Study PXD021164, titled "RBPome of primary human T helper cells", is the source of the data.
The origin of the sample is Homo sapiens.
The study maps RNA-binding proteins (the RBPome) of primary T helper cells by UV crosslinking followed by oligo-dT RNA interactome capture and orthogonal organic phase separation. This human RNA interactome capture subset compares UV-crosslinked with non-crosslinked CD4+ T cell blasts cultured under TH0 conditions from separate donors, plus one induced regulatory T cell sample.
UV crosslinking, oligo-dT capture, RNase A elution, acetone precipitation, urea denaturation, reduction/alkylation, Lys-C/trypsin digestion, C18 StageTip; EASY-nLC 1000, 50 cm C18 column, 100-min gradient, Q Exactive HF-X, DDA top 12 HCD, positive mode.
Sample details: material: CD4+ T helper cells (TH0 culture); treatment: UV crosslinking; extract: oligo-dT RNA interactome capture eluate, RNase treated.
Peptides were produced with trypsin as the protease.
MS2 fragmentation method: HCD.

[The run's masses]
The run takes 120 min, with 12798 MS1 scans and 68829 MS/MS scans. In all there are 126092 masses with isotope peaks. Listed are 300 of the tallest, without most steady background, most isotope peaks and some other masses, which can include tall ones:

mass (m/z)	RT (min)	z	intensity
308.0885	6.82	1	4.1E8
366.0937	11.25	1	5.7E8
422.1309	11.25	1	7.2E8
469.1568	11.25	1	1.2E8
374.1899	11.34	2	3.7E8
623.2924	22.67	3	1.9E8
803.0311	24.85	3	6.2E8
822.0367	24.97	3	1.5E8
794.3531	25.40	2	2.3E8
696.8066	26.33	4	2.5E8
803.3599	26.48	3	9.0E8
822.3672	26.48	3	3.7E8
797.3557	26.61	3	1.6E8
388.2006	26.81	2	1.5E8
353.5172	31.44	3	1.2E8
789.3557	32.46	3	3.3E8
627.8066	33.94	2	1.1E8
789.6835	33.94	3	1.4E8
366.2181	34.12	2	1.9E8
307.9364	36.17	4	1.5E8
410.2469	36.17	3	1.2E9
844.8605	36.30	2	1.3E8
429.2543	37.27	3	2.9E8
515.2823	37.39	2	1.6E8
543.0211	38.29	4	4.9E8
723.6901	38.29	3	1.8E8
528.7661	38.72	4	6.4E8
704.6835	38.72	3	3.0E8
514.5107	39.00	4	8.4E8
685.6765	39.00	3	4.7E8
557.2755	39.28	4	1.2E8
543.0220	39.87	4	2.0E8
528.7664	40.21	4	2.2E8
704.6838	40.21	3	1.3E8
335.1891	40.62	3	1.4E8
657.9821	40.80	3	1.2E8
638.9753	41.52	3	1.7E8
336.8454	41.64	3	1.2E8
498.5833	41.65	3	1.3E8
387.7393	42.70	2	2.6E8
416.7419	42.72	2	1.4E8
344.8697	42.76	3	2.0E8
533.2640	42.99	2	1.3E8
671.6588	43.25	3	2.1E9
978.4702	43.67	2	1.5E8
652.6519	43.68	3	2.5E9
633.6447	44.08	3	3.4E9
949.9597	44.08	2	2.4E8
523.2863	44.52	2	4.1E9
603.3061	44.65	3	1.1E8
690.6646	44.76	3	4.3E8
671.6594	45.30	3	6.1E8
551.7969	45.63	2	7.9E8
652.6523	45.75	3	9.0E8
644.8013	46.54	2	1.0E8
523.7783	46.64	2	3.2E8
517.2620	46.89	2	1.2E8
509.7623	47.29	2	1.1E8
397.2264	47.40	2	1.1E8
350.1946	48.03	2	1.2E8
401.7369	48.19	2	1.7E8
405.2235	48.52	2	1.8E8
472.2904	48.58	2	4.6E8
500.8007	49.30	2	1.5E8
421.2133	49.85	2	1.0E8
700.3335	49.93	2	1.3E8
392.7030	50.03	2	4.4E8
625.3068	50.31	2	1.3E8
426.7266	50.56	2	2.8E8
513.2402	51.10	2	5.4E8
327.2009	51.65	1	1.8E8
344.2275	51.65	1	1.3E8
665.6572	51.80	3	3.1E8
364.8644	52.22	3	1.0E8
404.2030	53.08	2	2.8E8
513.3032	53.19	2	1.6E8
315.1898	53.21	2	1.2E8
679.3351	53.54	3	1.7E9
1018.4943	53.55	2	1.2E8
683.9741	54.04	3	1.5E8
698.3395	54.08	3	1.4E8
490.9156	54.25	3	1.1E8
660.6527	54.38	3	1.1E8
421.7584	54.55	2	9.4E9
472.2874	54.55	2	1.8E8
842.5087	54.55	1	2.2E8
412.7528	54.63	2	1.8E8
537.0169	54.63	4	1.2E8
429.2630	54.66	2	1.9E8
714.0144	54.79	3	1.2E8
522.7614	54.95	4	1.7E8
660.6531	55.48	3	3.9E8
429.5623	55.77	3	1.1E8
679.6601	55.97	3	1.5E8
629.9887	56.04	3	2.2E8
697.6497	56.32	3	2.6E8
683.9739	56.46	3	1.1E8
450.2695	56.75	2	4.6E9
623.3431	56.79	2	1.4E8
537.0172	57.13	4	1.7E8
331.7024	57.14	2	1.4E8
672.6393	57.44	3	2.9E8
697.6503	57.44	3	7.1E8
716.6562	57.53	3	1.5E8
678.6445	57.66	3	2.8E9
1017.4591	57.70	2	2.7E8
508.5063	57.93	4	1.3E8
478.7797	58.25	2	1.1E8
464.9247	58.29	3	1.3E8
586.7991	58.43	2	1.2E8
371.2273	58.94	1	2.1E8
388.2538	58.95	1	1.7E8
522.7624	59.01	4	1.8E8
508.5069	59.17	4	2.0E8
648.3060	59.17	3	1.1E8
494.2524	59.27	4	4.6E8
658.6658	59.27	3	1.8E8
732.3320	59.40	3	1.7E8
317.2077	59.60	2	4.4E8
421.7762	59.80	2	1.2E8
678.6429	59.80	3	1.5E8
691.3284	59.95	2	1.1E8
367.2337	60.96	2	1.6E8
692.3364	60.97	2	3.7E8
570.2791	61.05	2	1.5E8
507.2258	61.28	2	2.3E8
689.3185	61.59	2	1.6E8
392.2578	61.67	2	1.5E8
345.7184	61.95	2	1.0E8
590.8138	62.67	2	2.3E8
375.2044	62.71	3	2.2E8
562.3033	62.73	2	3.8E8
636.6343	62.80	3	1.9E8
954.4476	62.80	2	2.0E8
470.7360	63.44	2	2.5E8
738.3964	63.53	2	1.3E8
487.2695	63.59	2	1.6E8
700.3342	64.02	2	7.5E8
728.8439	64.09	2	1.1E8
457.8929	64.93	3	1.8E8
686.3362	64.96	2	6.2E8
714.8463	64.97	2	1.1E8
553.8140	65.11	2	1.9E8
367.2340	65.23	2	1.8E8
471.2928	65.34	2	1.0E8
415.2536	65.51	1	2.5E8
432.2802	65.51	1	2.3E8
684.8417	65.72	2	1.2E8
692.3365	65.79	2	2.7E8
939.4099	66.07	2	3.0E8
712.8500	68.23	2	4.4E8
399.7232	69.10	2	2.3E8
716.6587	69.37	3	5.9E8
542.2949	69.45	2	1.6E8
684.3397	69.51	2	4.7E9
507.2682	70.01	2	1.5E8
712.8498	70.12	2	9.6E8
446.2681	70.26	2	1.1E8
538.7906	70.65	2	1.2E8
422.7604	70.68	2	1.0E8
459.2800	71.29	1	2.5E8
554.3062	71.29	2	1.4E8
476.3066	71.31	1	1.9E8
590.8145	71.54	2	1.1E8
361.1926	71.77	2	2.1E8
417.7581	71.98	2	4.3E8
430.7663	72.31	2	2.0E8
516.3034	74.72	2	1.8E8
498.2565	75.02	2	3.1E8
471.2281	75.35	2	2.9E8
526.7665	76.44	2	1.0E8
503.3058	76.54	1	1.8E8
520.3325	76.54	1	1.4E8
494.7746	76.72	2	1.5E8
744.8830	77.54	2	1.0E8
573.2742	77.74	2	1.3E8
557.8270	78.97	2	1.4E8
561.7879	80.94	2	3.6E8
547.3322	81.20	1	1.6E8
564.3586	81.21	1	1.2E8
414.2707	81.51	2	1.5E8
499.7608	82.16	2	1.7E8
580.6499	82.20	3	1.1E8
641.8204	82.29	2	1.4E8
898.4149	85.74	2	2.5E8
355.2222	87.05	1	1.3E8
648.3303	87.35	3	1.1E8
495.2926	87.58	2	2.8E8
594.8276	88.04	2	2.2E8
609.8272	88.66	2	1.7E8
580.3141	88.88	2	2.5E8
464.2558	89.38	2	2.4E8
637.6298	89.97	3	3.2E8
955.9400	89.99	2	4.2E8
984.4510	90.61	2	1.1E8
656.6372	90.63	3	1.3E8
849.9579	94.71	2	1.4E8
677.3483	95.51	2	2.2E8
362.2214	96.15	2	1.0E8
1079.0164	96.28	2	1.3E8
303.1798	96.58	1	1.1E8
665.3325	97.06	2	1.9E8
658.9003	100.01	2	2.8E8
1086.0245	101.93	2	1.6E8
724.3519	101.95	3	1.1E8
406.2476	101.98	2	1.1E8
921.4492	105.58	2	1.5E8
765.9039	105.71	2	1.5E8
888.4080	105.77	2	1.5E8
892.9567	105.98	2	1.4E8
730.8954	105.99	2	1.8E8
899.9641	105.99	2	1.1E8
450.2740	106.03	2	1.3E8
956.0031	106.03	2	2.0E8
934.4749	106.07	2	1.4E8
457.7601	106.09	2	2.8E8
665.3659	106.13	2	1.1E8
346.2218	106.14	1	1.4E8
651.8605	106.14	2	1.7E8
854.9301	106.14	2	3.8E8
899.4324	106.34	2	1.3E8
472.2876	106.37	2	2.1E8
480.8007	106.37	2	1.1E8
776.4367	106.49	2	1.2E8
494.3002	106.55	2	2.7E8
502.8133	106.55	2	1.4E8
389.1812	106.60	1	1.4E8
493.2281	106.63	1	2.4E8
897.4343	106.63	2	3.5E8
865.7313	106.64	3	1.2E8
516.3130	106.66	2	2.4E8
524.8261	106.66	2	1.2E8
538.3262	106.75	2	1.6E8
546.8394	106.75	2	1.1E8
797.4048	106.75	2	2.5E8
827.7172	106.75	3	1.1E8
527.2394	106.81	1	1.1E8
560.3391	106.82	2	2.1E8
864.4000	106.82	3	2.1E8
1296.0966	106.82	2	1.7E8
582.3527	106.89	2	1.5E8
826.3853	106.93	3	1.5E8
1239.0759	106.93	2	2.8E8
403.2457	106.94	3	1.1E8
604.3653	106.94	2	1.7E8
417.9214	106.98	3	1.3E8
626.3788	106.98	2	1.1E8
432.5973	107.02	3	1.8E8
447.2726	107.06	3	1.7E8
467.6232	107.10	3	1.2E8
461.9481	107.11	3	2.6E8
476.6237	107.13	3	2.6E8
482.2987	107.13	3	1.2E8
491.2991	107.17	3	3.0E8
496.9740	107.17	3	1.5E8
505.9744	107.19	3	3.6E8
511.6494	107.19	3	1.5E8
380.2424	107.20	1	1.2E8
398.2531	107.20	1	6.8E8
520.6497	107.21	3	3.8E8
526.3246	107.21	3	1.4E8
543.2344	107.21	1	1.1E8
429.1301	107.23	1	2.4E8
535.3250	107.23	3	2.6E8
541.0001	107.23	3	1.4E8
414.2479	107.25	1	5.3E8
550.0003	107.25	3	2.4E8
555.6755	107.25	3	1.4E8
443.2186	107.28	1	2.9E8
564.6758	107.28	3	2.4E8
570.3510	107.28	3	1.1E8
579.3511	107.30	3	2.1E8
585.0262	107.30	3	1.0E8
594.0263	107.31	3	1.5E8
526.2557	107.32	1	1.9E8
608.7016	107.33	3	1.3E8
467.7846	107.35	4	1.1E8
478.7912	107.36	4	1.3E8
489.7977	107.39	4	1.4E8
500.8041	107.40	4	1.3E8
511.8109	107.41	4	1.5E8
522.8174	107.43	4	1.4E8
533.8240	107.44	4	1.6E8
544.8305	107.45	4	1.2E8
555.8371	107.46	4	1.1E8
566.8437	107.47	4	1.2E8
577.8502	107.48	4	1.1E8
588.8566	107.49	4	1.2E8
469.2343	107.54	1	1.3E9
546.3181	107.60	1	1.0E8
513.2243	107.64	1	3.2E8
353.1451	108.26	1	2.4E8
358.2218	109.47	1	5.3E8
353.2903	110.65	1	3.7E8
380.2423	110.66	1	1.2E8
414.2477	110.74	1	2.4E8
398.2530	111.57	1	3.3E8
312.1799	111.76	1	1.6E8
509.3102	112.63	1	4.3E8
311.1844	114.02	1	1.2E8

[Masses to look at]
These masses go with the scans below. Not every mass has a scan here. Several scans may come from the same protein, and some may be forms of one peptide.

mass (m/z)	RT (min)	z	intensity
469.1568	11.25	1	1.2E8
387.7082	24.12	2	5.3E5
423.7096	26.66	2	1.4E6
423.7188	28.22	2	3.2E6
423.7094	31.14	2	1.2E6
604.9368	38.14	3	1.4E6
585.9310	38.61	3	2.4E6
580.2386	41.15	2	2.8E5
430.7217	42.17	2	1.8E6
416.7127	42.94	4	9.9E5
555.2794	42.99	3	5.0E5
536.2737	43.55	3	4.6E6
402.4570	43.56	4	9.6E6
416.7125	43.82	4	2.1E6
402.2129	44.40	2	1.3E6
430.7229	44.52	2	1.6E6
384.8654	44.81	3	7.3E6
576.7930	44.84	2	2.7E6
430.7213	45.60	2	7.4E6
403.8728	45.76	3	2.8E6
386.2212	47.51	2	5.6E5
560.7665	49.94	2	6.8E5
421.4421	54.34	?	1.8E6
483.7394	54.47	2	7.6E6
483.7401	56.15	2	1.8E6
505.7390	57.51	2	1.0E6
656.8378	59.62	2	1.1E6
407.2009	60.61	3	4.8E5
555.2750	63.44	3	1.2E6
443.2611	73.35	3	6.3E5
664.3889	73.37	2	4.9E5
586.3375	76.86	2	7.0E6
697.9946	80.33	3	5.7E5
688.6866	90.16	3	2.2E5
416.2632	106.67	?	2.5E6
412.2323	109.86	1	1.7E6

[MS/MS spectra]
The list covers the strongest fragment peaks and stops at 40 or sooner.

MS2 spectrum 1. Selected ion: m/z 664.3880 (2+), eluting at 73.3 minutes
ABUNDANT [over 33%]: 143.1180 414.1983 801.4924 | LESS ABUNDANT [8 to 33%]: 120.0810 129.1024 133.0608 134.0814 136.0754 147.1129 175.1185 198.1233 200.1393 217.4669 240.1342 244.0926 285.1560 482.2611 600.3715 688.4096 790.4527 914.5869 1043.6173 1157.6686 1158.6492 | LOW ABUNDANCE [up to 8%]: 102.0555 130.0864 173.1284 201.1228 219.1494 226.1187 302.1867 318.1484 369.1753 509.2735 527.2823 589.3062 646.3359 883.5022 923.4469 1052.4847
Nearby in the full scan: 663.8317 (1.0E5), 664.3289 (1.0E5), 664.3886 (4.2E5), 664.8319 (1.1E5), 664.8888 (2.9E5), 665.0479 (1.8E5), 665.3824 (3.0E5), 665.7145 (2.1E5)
Assignments:
- 143.1180: a1
- 414.1983: b3
- 801.4924: y7
- 285.1560: b2
- 688.4096: y6
- 1043.6173: y9
- 1157.6686: y10
- 175.1185: y1
- 914.5869: y8
- 244.0926: int(NE)
- 527.2823: b4
- 509.2735: b4-H2O
- 173.1284: int(LS-CO)
- 201.1228: int(LS)
- 102.0555: imm(E)
Possible identities:
1. [Carbamidomethyl]-INEILSNALKR: fairly high
Protein: Heterogeneous nuclear ribonucleoprotein M (HNRNPM, P52272)

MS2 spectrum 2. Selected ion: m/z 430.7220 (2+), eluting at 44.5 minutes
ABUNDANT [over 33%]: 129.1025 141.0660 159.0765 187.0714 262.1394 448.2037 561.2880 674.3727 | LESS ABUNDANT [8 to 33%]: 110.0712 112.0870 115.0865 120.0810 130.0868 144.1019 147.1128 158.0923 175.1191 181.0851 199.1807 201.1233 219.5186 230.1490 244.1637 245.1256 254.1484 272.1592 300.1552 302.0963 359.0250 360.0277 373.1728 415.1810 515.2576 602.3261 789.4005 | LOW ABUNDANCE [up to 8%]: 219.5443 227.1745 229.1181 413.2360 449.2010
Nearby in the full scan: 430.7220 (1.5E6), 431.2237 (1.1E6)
Assignments:
- 561.2880: y4
- 159.0765: a2
- 448.2037: y3
- 129.1025: y1-H2O
- 674.3727: y5
- 187.0714: b2
- 262.1394: y2
- 147.1128: y1
- 300.1552: b3
- 789.4005: y6
- 199.1807: int(IL-CO)
- 201.1233: int(DI-CO)
- 272.1592: a3
- 415.1810: int(LE[Carbamidomethyl]D)
- 130.0868: y1-NH3
- 302.0963: int(E[Carbamidomethyl]D)
- 229.1181: int(DI)
- 227.1745: int(IL)
- 413.2360: b4
Possible identities:
1. ADILE[Carbamidomethyl]DK: medium
Protein: Heterogeneous nuclear ribonucleoprotein M (HNRNPM, P52272), if the peptide is right

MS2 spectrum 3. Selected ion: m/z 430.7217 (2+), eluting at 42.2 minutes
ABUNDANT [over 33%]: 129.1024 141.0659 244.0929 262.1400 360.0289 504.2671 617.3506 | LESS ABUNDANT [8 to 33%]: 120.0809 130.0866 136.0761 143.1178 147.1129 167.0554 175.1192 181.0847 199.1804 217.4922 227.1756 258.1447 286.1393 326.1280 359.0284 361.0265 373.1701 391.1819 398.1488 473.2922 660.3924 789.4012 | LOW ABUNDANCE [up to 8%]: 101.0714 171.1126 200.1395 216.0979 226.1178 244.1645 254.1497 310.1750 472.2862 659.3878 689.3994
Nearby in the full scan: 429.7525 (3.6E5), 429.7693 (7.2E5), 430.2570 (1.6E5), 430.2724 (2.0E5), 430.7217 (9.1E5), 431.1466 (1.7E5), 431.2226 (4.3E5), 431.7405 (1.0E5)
Assignments:
- 129.1024: y1-H2O
- 244.0929: b2
- 617.3506: y5
- 504.2671: y4
- 262.1400: y2
- 373.1701: y3-H2O
- 147.1129: y1
- 391.1819: y3
- 130.0866: y1-NH3
- 789.4012: y6
- 216.0979: a2
Possible identities:
1. AD[Carbamidomethyl]ILEDK: medium
2. [Carbamidomethyl]-ADILEDK: very low
Protein: Heterogeneous nuclear ribonucleoprotein M (HNRNPM, P52272)

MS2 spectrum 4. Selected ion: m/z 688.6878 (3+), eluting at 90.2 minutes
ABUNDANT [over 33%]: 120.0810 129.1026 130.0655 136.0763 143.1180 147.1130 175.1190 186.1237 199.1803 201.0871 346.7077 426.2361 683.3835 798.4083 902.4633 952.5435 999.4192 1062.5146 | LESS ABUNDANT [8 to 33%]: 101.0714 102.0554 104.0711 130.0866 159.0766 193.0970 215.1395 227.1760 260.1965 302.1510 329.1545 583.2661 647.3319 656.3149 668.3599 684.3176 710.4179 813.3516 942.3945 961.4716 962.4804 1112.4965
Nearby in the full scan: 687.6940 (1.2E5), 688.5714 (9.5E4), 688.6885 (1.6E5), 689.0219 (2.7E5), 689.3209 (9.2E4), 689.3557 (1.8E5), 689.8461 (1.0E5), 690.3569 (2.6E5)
Assignments:
- 999.4192: y8
- 120.0810: imm(F)
- 186.1237: b1
- 175.1190: y1
- 346.7077: b7-H2O++
- 952.5435: b9
- 426.2361: int(PGVTA)
- 710.4179: b7
- 1112.4965: y9
- 942.3945: y7
- 102.0554: imm(E)
- 684.3176: y5
- 813.3516: y6
- 583.2661: y4
Possible identities:
1. [Carbamidomethyl]-KVPGVTAIELGEETC[Carbamidomethyl]TFR: low
2. K[Carbamidomethyl]VPGVTAIELGEETC[Carbamidomethyl]TFR: very low
Protein: RNA-binding protein FXR2 (FXR2, P51116), if the peptide is right

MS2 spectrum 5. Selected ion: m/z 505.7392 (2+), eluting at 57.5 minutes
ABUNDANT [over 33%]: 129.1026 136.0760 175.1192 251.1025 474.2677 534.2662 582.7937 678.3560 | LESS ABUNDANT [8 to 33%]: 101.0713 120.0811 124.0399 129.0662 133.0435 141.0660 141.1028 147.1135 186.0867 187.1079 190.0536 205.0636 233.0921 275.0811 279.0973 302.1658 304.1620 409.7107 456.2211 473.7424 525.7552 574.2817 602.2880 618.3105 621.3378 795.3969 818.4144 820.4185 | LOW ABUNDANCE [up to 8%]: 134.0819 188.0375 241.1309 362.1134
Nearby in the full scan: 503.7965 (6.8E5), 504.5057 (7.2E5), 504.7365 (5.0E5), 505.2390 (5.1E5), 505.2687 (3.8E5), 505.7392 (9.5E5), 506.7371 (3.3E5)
Assignments:
- 678.3560: y6
- 175.1192: y1
- 474.2677: y4
- 101.0713: a2
- 120.0811: imm(F)
- 129.0662: b2
- 186.0867: b3
- 621.3378: y5
- 473.7424: prec-CH4SO++
- 302.1658: y5-H2O++
- 818.4144: y8-CH4SO
- 304.1620: y2
Possible identities:
1. GAGM[Oxidation]GFGLER: high
Protein: Heterogeneous nuclear ribonucleoprotein M (HNRNPM, P52272)

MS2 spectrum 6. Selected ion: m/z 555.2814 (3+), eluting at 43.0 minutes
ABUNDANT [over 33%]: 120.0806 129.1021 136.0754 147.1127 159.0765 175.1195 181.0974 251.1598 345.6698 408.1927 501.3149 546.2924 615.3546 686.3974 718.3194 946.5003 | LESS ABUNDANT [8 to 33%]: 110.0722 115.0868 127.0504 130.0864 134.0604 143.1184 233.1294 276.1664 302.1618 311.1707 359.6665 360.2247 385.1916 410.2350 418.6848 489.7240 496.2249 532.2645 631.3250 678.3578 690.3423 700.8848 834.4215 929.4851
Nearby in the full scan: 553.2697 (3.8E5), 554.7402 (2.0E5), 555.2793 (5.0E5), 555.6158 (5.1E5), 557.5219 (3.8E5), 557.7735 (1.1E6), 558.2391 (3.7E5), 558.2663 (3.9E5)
Assignments:
- 501.3149: y4
- 175.1195: y1
- 615.3546: y5
- 686.3974: y6
- 120.0806: imm(F)
- 718.3194: b6
- 251.1598: y4++
- 136.0754: imm(Y)
- 408.1927: b7++
- 946.5003: y8
- 385.1916: b4
- 532.2645: b5
- 489.7240: b8++
- 929.4851: y8-NH3
- 359.6665: b6++
- 631.3250: y10-H2O++
Possible identities:
1. GGNRFE[Carbamidomethyl]PYANPTKR: fairly high
Protein: Heterogeneous nuclear ribonucleoprotein M (HNRNPM, P52272)

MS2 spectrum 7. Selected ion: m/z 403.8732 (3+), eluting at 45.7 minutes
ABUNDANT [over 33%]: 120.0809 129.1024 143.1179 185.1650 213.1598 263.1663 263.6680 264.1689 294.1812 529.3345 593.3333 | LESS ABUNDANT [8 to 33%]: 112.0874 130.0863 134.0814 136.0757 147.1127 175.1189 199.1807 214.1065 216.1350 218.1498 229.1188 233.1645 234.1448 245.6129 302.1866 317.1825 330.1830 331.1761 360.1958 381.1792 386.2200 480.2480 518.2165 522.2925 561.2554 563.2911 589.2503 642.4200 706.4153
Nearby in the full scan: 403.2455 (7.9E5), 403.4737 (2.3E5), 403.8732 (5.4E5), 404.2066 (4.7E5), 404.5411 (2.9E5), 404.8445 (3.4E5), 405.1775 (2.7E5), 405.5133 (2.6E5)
Assignments:
- 129.1024: y1-H2O
- 120.0809: imm(F)
- 294.1812: y2
- 589.2503: b5
- 147.1127: y1
- 522.2925: y4
- 561.2554: a5
- 130.0863: y1-NH3
- 518.2165: b4
- 112.0874: imm(R-NH3)
Possible identities:
1. [Carbamidomethyl]-SRGC[Carbamidomethyl]AVVEFK: low
Protein: Heterogeneous nuclear ribonucleoprotein M (HNRNPM, P52272), if the peptide is right

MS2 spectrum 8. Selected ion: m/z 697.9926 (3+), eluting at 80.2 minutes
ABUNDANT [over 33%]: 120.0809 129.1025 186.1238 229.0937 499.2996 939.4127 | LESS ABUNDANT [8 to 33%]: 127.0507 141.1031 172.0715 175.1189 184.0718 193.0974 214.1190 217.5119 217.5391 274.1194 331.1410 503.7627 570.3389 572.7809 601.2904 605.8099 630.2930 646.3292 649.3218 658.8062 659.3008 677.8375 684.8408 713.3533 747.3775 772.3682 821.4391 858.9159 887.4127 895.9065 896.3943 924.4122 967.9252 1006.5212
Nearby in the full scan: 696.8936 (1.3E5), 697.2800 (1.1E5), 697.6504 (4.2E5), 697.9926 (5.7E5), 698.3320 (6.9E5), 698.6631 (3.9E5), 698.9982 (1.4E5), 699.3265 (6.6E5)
Assignments: none
Possible identities: no peptide assigned

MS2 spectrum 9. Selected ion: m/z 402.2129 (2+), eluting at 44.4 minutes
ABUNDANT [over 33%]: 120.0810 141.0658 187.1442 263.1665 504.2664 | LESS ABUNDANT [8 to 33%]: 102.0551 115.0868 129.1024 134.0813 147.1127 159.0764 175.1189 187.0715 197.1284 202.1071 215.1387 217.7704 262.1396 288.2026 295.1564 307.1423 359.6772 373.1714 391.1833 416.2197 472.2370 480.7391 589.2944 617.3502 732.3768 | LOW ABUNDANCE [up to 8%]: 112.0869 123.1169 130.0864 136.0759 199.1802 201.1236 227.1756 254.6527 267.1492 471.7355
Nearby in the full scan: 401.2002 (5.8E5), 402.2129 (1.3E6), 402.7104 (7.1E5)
Assignments:
- 504.2664: y4
- 262.1396: y2
- 373.1714: y3-H2O
- 617.3502: y5
- 159.0764: a2
- 129.1024: y1-H2O
- 187.0715: b2
- 391.1833: y3
- 147.1127: y1
- 732.3768: y6
- 102.0551: imm(E)
- 130.0864: y1-NH3
Possible identities:
1. ADILEDK: fairly high
Protein: Heterogeneous nuclear ribonucleoprotein M (HNRNPM, P52272)

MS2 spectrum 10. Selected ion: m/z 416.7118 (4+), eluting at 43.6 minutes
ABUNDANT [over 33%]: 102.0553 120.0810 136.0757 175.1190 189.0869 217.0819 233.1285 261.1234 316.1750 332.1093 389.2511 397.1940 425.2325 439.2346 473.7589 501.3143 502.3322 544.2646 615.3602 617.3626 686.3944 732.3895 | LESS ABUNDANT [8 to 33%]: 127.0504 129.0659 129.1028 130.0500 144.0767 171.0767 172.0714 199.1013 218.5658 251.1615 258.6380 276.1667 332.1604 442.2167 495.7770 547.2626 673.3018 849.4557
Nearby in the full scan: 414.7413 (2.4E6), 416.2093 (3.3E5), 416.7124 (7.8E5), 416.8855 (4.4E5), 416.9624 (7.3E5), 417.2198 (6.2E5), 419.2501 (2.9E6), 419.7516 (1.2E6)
Same neutral mass as scan 6, at another charge. A modification may sit on another residue here, which would move the fragments between the two sites. Recurring here: that scan's y1, y4, y4++, y5 and y6.
Assignments:
- 120.0810: imm(F)
- 233.1285: int(PY-CO)
- 501.3143: y4
- 175.1190: y1
- 136.0757: imm(Y)
- 686.3944: y6
- 473.7589: y8++
- 102.0553: imm(E)
- 261.1234: int(PY)
- 425.2325: y7++
- 615.3602: y5
- 316.1750: y8+++
- 849.4557: y7
- 144.0767: a2
- 251.1615: y4++
- 442.2167: b4
- 332.1604: int(PYA)
- 547.2626: int(NRFE)
- 172.0714: b2
Possible identities:
1. [Carbamidomethyl]-GGNRFEPYANPTKR: medium
Protein: Heterogeneous nuclear ribonucleoprotein M (HNRNPM, P52272), if the peptide is right

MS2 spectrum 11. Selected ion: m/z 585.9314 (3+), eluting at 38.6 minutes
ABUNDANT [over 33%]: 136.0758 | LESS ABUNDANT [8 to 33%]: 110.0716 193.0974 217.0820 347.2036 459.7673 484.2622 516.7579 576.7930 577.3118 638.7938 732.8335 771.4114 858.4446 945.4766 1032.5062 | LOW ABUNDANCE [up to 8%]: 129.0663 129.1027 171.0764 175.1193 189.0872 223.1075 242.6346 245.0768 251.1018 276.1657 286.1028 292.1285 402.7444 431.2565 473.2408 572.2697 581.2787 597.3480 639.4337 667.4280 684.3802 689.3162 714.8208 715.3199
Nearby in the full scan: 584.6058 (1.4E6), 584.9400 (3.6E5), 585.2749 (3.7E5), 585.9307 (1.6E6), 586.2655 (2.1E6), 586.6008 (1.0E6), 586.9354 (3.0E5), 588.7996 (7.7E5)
Assignments:
- 136.0758: imm(Y)
- 484.2622: y4
- 347.2036: y3
- 516.7579: y10++
- 1032.5062: y10
- 858.4446: y8
- 945.4766: y9
- 732.8335: y14++
- 638.7938: y12++
- 771.4114: y7
- 217.0820: int(TD)
- 110.0716: imm(H)
- 689.3162: y13++
- 245.0768: int(DE)
- 175.1193: y1
- 684.3802: y6
- 581.2787: y11++
- 292.1285: b3
- 129.0663: b2
- 276.1657: y2
- 572.2697: y11-H2O++
- 473.2408: y9++
- 171.0764: int(ST-H2O)
- 251.1018: int(YS)
- 597.3480: y5
- 223.1075: int(YS-CO)
- 189.0872: int(ST)
- 242.6346: y4++
Possible identities:
1. AGYSTDESSSSSLHATR: high
Protein: RNA-binding protein FXR2 (FXR2, P51116)

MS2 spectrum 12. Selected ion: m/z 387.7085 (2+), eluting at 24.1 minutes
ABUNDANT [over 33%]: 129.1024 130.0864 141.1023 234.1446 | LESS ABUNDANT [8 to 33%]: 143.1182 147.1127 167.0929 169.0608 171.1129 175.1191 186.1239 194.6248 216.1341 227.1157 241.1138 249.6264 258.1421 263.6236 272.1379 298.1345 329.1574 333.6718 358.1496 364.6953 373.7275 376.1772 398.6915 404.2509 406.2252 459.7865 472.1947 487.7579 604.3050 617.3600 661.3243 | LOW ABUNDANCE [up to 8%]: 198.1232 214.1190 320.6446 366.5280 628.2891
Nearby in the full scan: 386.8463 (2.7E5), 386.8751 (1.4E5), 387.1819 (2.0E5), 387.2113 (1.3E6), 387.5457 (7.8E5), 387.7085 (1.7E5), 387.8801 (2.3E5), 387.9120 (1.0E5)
Assignments:
- 175.1191: y1
- 661.3243: y6
- 604.3050: y5
- 171.1129: b2
- 258.1421: b3
- 143.1182: a2
Possible identities:
1. IGSGVE[Carbamidomethyl]R: very low
Protein: Heterogeneous nuclear ribonucleoprotein M (HNRNPM, P52272), if the peptide is right

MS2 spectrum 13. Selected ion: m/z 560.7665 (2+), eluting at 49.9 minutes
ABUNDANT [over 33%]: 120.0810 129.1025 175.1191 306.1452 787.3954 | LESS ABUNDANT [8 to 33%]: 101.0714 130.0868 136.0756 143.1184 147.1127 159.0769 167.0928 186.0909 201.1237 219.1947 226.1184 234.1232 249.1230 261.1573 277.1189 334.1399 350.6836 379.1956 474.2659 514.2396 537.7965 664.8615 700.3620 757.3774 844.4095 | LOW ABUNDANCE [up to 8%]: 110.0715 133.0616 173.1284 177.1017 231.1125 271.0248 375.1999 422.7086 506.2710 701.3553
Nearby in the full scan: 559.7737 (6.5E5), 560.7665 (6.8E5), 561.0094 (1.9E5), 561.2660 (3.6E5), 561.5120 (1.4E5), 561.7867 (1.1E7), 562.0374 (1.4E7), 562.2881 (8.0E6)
Assignments:
- 120.0810: imm(F)
- 787.3954: y7
- 306.1452: a2
- 175.1191: y1
- 700.3620: y6
- 334.1399: b2
- 474.2659: y4
- 350.6836: y6++
- 375.1999: y3
Possible identities:
1. FE[Carbamidomethyl]SPEVAER: low
2. [Carbamidomethyl]-FESPEVAER: very low
3. FESPE[Carbamidomethyl]VAER: very low
Protein: Heterogeneous nuclear ribonucleoprotein M (HNRNPM, P52272), if the peptide is right

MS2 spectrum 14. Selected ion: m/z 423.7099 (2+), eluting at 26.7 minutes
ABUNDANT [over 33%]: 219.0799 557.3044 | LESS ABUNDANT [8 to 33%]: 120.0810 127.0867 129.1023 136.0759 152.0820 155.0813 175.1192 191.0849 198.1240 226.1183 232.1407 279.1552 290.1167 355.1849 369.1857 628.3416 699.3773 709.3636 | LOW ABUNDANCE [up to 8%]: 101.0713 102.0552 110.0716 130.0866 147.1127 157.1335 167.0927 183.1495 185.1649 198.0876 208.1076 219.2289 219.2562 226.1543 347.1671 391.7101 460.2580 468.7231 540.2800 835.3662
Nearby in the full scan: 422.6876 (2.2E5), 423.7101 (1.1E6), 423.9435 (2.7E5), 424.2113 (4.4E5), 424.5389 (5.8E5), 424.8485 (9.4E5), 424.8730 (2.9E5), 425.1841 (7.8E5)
Assignments:
- 557.3044: y4
- 219.0799: b2
- 191.0849: a2
- 628.3416: y5
- 290.1167: b3
- 226.1183: b3-CH4SO
- 279.1552: y4++
- 155.0813: b2-CH4SO
- 175.1192: y1
- 699.3773: y6
- 540.2800: y4-NH3
- 391.7101: prec-CH4SO++
- 347.1671: y2
Possible identities:
1. M[Oxidation]AAPID[Carbamidomethyl]R: medium
Protein: Heterogeneous nuclear ribonucleoprotein M (HNRNPM, P52272), if the peptide is right

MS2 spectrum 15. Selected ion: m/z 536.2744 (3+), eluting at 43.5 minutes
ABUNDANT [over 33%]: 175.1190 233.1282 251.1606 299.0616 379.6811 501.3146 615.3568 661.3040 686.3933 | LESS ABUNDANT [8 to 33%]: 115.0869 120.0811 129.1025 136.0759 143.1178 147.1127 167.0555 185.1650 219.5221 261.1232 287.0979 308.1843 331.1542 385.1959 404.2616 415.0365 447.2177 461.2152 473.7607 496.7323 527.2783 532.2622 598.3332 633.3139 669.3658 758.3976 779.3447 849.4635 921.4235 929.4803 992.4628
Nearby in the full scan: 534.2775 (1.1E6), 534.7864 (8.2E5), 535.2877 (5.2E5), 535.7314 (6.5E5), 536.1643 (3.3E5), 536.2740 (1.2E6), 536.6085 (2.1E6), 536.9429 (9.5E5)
Against scan 6, this peptide measures about 57.02 Da lighter. Shared peaks include that scan's b4, b5, y1, y4, y4++, y5 and y6. Moved by the same mass, divided by the ion's charge: that scan's b6 to 661.3040, b6++ to 331.1542, b7++ to 379.6811, b8++ to 461.2152.
Assignments:
- 501.3146: y4
- 661.3040: b6
- 379.6811: b7++
- 686.3933: y6
- 615.3568: y5
- 175.1190: y1
- 251.1606: y4++
- 233.1282: int(PY-CO)
- 669.3658: y6-NH3
- 136.0759: imm(Y)
- 921.4235: b8
- 120.0811: imm(F)
- 598.3332: y5-NH3
- 633.3139: a6
- 261.1232: int(PY)
- 461.2152: b8++
- 404.2616: y3
- 496.7323: b9++
- 992.4628: b9
- 473.7607: y8++
- 849.4635: y7
- 385.1959: b4
- 308.1843: y5++
- 532.2622: b5
- 331.1542: b6++
- 929.4803: y8-NH3
Possible identities:
1. GGNRFEPYANPTKR: high
Protein: Heterogeneous nuclear ribonucleoprotein M (HNRNPM, P52272)

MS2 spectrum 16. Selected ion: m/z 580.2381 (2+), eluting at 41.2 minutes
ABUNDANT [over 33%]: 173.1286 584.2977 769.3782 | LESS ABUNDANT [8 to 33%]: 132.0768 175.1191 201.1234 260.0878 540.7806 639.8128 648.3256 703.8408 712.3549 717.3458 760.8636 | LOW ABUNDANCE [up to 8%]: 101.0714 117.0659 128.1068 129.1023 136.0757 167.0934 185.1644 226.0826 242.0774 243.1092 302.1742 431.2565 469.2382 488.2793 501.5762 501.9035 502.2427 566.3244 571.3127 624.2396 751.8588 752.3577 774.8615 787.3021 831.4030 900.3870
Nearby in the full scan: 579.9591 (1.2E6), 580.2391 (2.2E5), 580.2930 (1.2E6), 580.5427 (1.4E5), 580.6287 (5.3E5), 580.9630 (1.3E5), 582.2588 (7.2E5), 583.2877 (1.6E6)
Assignments:
- 175.1191: y1
- 260.0878: b2
- 787.3021: y6
- 624.2396: y5
- 242.0774: b2-H2O
- 136.0757: imm(Y)
- 117.0659: a1
- 900.3870: y7
Possible identities:
1. [Carbamidomethyl]-SDLYSSC[Carbamidomethyl]DR: very low
2. SD[Carbamidomethyl]LYSSC[Carbamidomethyl]DR: very low
Protein: RNA binding motif protein, X-linked-like-1 (RBMXL1, Q96E39), if the peptide is right

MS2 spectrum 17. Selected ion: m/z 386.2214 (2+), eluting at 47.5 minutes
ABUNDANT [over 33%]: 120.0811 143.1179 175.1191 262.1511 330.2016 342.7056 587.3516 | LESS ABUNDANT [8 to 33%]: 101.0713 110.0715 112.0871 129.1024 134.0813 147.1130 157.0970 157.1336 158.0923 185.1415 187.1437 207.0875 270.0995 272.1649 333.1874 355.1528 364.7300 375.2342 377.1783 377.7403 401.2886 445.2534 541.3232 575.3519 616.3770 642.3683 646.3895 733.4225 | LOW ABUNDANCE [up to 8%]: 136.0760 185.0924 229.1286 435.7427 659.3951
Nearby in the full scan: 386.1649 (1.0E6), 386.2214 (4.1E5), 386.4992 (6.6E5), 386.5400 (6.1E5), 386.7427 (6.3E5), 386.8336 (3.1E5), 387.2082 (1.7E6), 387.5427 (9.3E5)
Assignments:
- 175.1191: y1
- 587.3516: y5
- 342.7056: y6++
- 157.0970: a2
- 112.0871: imm(R-NH3)
- 401.2886: y3
- 158.0923: y1-NH3
- 185.0924: b2
Possible identities:
1. SPGELLR: fairly high
Protein: Fas-activated serine/threonine kinase (FASTK, Q14296)

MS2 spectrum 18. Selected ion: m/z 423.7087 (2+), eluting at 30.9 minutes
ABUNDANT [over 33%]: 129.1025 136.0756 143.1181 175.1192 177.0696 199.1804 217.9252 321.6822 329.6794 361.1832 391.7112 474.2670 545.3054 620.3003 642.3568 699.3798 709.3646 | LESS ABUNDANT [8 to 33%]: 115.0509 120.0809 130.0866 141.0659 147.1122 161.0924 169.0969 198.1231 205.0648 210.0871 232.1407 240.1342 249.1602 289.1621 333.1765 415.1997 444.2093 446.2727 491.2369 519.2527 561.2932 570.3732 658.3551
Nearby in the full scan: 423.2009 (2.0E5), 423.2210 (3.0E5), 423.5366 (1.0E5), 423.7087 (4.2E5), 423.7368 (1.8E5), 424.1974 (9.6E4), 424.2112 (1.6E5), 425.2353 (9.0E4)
Assignments:
- 391.7112: prec-CH4SO++
- 642.3568: y5
- 321.6822: y5++
- 474.2670: y3
- 545.3054: y4
- 361.1832: y2
- 175.1192: y1
- 699.3798: y6
- 177.0696: a2
- 205.0648: b2
- 141.0659: b2-CH4SO
- 415.1997: prec-NH3++
Possible identities:
1. M[Oxidation]GPAIE[Carbamidomethyl]R: medium
Protein: Heterogeneous nuclear ribonucleoprotein M (HNRNPM, P52272) (or a close relative), if the peptide is right

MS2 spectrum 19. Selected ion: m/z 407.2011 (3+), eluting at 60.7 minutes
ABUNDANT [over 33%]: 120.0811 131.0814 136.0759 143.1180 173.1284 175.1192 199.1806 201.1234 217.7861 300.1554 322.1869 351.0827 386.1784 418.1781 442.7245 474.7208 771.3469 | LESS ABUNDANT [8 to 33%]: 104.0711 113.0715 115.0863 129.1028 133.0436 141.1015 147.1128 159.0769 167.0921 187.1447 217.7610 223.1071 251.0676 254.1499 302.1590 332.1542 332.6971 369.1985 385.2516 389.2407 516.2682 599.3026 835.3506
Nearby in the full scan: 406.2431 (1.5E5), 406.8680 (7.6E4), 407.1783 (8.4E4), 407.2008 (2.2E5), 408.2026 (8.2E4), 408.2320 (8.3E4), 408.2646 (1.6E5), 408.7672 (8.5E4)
Assignments:
- 474.7208: y7++
- 386.1784: y6-CH4SO++
- 418.1781: y6++
- 442.7245: y7-CH4SO++
- 175.1192: y1
- 131.0814: a2
- 771.3469: y6-CH4SO
- 120.0811: imm(F)
- 300.1554: y4-CH4SO++
- 322.1869: y2
- 159.0769: b2
- 835.3506: y6
- 332.1542: y4++
- 254.1499: b3-H2O
- 516.2682: y3
- 599.3026: y4-CH4SO
Possible identities:
1. ASLLGDM[Oxidation]H[Carbamidomethyl]FR: medium
Protein: RNA-binding protein FXR2 (FXR2, P51116), if the peptide is right

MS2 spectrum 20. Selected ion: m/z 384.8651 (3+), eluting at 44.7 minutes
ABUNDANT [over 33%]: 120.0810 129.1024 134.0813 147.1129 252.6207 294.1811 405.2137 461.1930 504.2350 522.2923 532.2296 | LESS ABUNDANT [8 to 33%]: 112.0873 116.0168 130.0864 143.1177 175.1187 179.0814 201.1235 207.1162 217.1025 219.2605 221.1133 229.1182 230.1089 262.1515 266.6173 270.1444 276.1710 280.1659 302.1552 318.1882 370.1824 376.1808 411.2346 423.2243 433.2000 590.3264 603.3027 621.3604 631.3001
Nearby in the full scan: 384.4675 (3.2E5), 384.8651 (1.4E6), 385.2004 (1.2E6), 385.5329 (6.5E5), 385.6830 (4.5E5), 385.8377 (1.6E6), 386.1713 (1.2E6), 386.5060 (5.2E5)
Assignments:
- 532.2296: b5
- 294.1811: y2
- 504.2350: a5
- 522.2923: y4
- 129.1024: y1-H2O
- 147.1129: y1
- 120.0810: imm(F)
- 461.1930: b4
- 405.2137: y3-H2O
- 229.1182: int(VE)
- 130.0864: y1-NH3
- 423.2243: y3
- 631.3001: b6
- 201.1235: int(VE-CO)
- 433.2000: a4
- 276.1710: y2-H2O
- 603.3027: a6
- 621.3604: y5
- 266.6173: b5++
- 112.0873: imm(R-NH3)
Possible identities:
1. SRGC[Carbamidomethyl]AVVEFK: high
Protein: Heterogeneous nuclear ribonucleoprotein M (HNRNPM, P52272)

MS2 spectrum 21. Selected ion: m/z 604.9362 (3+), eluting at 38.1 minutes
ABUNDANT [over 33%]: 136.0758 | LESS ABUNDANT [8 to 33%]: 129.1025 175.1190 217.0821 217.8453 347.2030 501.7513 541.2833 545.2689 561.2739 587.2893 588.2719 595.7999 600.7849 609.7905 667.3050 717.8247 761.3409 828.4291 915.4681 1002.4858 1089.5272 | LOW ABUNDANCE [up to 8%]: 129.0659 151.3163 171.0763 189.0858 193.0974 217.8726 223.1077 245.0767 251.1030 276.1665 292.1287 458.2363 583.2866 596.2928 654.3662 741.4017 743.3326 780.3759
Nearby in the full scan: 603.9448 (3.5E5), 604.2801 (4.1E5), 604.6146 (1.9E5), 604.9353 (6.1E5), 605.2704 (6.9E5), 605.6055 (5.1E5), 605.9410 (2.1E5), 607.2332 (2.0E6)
Against scan 11, the neutral mass is about 57.01 Da heavier. Shared peaks include that scan's b2, b3, y1, y2 and y3. Moved by the same mass: that scan's y4 to 541.2833, y5 to 654.3662, y6 to 741.4017, y7 to 828.4291, y8 to 915.4681.
Assignments:
- 136.0758: imm(Y)
- 545.2689: y10++
- 761.3409: y14++
- 667.3050: y12++
- 347.2030: y3
- 717.8247: y13++
- 541.2833: y4
- 609.7905: y11++
- 217.0821: int(TD)
- 915.4681: y8
- 175.1190: y1
- 1002.4858: y9
- 1089.5272: y10
- 828.4291: y7
- 600.7849: y11-H2O++
- 501.7513: y9++
- 251.1030: int(YS)
- 292.1287: b3
- 245.0767: int(DE)
- 276.1665: y2
- 741.4017: y6
- 129.0659: b2
- 189.0858: int(ST)
- 171.0763: int(ST-H2O)
- 223.1077: int(YS-CO)
- 654.3662: y5
- 458.2363: y8++
Possible identities:
1. AGYSTDESSSSSLH[Carbamidomethyl]ATR: fairly high
Protein: RNA-binding protein FXR2 (FXR2, P51116)

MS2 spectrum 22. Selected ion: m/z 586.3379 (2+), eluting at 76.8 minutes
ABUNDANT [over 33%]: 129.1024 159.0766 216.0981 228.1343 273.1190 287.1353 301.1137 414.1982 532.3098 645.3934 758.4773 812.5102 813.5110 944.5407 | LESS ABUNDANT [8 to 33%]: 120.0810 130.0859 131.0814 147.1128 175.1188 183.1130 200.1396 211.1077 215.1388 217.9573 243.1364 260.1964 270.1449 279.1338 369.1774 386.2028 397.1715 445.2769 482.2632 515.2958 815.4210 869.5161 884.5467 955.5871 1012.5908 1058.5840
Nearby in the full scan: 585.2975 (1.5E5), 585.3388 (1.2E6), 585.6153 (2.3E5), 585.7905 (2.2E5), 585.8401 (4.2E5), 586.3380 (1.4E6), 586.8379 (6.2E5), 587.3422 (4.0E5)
Against scan 1, the neutral mass is about 156.10 Da lighter. Recurring here: that scan's b3. Moved by the same mass: that scan's y6 to 532.3098 (y5 here), y7 to 645.3934 (y6 here), y8 to 758.4773 (y7 here).
Assignments:
- 645.3934: y6
- 758.4773: y7
- 414.1982: b3
- 532.3098: y5
- 228.1343: b2
- 944.5407: y8
- 129.1024: y1-H2O
- 301.1137: int(NE[Carbamidomethyl])
- 273.1190: int(SNA)
- 147.1128: y1
- 211.1077: b2-NH3
- 386.2028: a3
- 397.1715: b3-NH3
- 1058.5840: y9
- 130.0859: y1-NH3
- 200.1396: a2
- 445.2769: y4
- 260.1964: y2
Possible identities:
1. INE[Carbamidomethyl]ILSNALK: fairly high
Protein: Heterogeneous nuclear ribonucleoprotein M (HNRNPM, P52272)

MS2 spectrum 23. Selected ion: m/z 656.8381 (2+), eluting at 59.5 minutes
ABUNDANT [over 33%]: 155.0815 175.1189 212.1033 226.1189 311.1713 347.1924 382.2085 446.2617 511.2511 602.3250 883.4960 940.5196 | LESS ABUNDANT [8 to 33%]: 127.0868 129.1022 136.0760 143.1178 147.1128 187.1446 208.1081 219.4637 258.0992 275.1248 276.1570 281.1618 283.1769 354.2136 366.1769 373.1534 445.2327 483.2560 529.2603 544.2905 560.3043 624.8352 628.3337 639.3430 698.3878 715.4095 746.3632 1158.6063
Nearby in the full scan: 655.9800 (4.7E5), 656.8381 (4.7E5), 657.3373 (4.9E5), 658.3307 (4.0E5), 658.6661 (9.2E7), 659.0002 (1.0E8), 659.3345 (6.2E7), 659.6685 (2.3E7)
Assignments:
- 940.5196: y10
- 883.4960: y9
- 602.3250: y6
- 155.0815: b2
- 175.1189: y1
- 226.1189: b3
- 127.0868: a2
- 366.1769: b5-CH4SO
- 624.8352: prec-CH4SO++
- 373.1534: b4
- 698.3878: y7-NH3
- 208.1081: b3-H2O
- 715.4095: y7
Possible identities:
1. GPAM[Oxidation]GPALGAGIER: high
Protein: Heterogeneous nuclear ribonucleoprotein M (HNRNPM, P52272)

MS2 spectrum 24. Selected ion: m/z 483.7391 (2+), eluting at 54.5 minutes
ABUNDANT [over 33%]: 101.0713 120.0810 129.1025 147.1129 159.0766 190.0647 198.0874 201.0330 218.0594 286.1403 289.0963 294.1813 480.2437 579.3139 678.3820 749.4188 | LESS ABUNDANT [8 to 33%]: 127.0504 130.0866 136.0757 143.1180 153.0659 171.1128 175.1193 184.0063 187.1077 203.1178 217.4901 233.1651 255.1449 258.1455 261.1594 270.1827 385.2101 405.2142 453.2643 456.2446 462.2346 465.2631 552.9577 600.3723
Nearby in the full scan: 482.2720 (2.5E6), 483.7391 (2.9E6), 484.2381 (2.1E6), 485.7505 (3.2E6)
Assignments:
- 218.0594: b2
- 749.4188: y6
- 120.0810: imm(F)
- 579.3139: y4
- 294.1813: y2
- 129.1025: y1-H2O
- 289.0963: b3
- 678.3820: y5
- 480.2437: y3
- 190.0647: a2
- 147.1129: y1
- 286.1403: int(VE[Carbamidomethyl])
- 143.1180: int(AV-CO)
- 385.2101: int(VVE[Carbamidomethyl])
- 130.0866: y1-NH3
- 456.2446: int(AVVE[Carbamidomethyl])
- 462.2346: y3-H2O
- 171.1128: int(AV)
- 258.1455: int(VE[Carbamidomethyl]-CO)
- 270.1827: int(AVV)
Possible identities:
1. GC[Carbamidomethyl]AVVE[Carbamidomethyl]FK: fairly high
Protein: Heterogeneous nuclear ribonucleoprotein M (HNRNPM, P52272)

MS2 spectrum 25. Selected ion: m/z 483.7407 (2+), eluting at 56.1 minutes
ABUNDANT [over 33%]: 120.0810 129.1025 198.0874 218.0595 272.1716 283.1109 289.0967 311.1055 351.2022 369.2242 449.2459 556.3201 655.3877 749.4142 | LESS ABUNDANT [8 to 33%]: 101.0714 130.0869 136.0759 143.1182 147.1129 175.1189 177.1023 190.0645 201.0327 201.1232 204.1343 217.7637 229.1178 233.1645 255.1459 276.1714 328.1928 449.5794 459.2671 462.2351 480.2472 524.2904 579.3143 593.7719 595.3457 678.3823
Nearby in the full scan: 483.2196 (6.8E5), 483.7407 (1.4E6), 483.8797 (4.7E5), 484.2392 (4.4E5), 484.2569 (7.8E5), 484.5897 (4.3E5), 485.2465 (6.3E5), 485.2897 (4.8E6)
Same precursor as scan 24, but 2 min later. Shared peaks include scan 24's b2, b3, y1, y3, y4, y5 and y6.
Assignments:
- 120.0810: imm(F)
- 129.1025: y1-H2O
- 218.0595: b2
- 749.4142: y6
- 289.0967: b3
- 579.3143: y4
- 147.1129: y1
- 678.3823: y5
- 462.2351: y3-H2O
- 480.2472: y3
- 190.0645: a2
- 276.1714: y2-H2O
- 130.0869: y1-NH3
Possible identities:
1. GC[Carbamidomethyl]AVVE[Carbamidomethyl]FK: low
Protein: Heterogeneous nuclear ribonucleoprotein M (HNRNPM, P52272), if the peptide is right

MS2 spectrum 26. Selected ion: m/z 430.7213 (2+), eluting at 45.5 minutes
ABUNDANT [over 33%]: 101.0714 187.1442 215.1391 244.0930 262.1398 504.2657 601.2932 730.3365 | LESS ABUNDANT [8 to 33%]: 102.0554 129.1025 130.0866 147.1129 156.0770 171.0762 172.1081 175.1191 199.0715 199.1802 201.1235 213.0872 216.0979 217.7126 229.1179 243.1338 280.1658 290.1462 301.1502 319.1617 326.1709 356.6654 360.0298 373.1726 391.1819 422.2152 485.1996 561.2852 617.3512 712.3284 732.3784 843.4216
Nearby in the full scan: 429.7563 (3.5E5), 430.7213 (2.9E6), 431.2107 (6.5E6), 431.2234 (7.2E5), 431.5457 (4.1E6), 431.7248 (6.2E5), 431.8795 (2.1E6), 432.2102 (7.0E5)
Against scan 9, this peptide measures about 57.02 Da heavier. The peaks in common include that scan's y1, y2, y3, y4, y5 and y6. Shifted by that mass: scan 9's b2 to 244.0930.
Assignments:
- 101.0714: a1
- 262.1398: y2
- 504.2657: y4
- 244.0930: b2
- 617.3512: y5
- 373.1726: y3-H2O
- 732.3784: y6
- 147.1129: y1
- 216.0979: a2
- 129.1025: y1-H2O
- 391.1819: y3
- 102.0554: imm(E)
- 130.0866: y1-NH3
Possible identities:
1. [Carbamidomethyl]-ADILEDK: fairly high
Protein: Heterogeneous nuclear ribonucleoprotein M (HNRNPM, P52272)

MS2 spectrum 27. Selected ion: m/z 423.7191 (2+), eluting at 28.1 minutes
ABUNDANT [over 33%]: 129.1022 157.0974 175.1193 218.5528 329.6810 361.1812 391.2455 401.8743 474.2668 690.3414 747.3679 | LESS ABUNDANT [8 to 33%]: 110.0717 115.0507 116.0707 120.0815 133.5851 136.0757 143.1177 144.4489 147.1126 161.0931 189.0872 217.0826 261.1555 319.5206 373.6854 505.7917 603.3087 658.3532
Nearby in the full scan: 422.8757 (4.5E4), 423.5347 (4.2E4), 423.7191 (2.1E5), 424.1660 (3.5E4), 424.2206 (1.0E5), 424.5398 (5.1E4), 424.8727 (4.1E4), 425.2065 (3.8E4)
Assignments:
- 175.1193: y1
- 747.3679: y6
- 129.1022: a2
- 690.3414: y5
- 474.2668: y3
- 361.1812: y2
- 157.0974: b2
- 603.3087: y4
- 189.0872: int(SE-CO)
- 217.0826: int(SE)
Possible identities:
1. VGSEIE[Carbamidomethyl]R: fairly high
Protein: Heterogeneous nuclear ribonucleoprotein M (HNRNPM, P52272)

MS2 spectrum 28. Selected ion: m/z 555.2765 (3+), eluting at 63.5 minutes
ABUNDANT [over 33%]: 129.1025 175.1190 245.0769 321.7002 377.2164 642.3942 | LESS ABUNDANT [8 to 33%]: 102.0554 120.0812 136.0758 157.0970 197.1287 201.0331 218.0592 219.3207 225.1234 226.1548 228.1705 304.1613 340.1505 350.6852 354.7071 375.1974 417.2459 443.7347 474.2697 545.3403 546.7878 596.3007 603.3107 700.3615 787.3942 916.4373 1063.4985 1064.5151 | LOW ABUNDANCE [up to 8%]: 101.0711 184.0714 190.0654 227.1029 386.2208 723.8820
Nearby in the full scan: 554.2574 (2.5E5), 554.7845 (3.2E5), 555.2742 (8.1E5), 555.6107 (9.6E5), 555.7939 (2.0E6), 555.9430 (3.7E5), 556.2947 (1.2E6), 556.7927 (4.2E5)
Assignments:
- 175.1190: y1
- 350.6852: y6++
- 120.0812: imm(F)
- 304.1613: y2
- 474.2697: y4
- 102.0554: imm(E)
- 700.3615: y6
- 218.0592: b2
- 1063.4985: y9
- 375.1974: y3
- 603.3107: y5
- 787.3942: y7
- 596.3007: y10++
- 916.4373: y8
- 190.0654: a2
- 723.8820: y13++
Possible identities:
1. GC[Carbamidomethyl]GVVKFESPEVAER: high
Protein: Heterogeneous nuclear ribonucleoprotein M (HNRNPM, P52272)

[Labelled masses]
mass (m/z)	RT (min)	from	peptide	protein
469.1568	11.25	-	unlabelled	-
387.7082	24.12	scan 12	IGSGVE[Carbamidomethyl]R (only a guess)	HNRNPM, if the peptide is right
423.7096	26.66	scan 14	M[Oxidation]AAPID[Carbamidomethyl]R (uncertain)	HNRNPM, if the peptide is right
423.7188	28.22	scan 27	VGSEIE[Carbamidomethyl]R	HNRNPM
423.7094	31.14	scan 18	M[Oxidation]GPAIE[Carbamidomethyl]R (uncertain)	HNRNPM (or a close relative), if the peptide is right
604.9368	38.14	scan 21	AGYSTDESSSSSLH[Carbamidomethyl]ATR	FXR2
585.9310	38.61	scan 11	AGYSTDESSSSSLHATR	FXR2
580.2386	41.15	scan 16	[Carbamidomethyl]-SDLYSSC[Carbamidomethyl]DR (only a guess)	RBMXL1, if the peptide is right
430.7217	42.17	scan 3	AD[Carbamidomethyl]ILEDK (site uncertain)	HNRNPM
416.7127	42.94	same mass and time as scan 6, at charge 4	GGNRFE[Carbamidomethyl]PYANPTKR	HNRNPM
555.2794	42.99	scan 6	GGNRFE[Carbamidomethyl]PYANPTKR	HNRNPM
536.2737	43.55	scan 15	GGNRFEPYANPTKR	HNRNPM
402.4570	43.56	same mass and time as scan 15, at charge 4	GGNRFEPYANPTKR	HNRNPM
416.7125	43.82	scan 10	[Carbamidomethyl]-GGNRFEPYANPTKR (uncertain)	HNRNPM, if the peptide is right
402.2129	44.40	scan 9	ADILEDK	HNRNPM
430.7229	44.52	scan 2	ADILE[Carbamidomethyl]DK (uncertain)	HNRNPM, if the peptide is right
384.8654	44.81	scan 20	SRGC[Carbamidomethyl]AVVEFK	HNRNPM
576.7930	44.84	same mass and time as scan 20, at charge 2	SRGC[Carbamidomethyl]AVVEFK	HNRNPM
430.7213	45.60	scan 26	[Carbamidomethyl]-ADILEDK	HNRNPM
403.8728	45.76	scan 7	[Carbamidomethyl]-SRGC[Carbamidomethyl]AVVEFK (uncertain)	HNRNPM, if the peptide is right
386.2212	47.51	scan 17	SPGELLR	FASTK
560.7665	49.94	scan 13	FE[Carbamidomethyl]SPEVAER (only a guess)	HNRNPM, if the peptide is right
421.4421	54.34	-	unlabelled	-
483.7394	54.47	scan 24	GC[Carbamidomethyl]AVVE[Carbamidomethyl]FK	HNRNPM
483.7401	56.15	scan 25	GC[Carbamidomethyl]AVVE[Carbamidomethyl]FK (uncertain)	HNRNPM, if the peptide is right
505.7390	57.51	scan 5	GAGM[Oxidation]GFGLER	HNRNPM
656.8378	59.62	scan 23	GPAM[Oxidation]GPALGAGIER	HNRNPM
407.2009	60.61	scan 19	ASLLGDM[Oxidation]H[Carbamidomethyl]FR (uncertain)	FXR2, if the peptide is right
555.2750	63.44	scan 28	GC[Carbamidomethyl]GVVKFESPEVAER	HNRNPM
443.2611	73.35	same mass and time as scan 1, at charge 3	[Carbamidomethyl]-INEILSNALKR	HNRNPM
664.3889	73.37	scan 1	[Carbamidomethyl]-INEILSNALKR	HNRNPM
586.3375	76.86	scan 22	INE[Carbamidomethyl]ILSNALK	HNRNPM
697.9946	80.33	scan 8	unlabelled	-
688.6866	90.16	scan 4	[Carbamidomethyl]-KVPGVTAIELGEETC[Carbamidomethyl]TFR (uncertain)	FXR2, if the peptide is right
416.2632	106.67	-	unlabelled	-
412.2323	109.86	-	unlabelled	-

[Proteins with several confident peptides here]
- Scans 1, 3, 5, 6, 9, 15, 20, 22, 23, 24, 26, 27 and 28: 10 peptides of Heterogeneous nuclear ribonucleoprotein M (HNRNPM, P52272). These scans cover residues 57-70, 111-120, 233-239, 372-382, 430-436, 487-496, 593-606 and 693-707 of its 730 residues. Scans 2, 7, 10, 12, 13, 14, 18 and 25 may belong here too.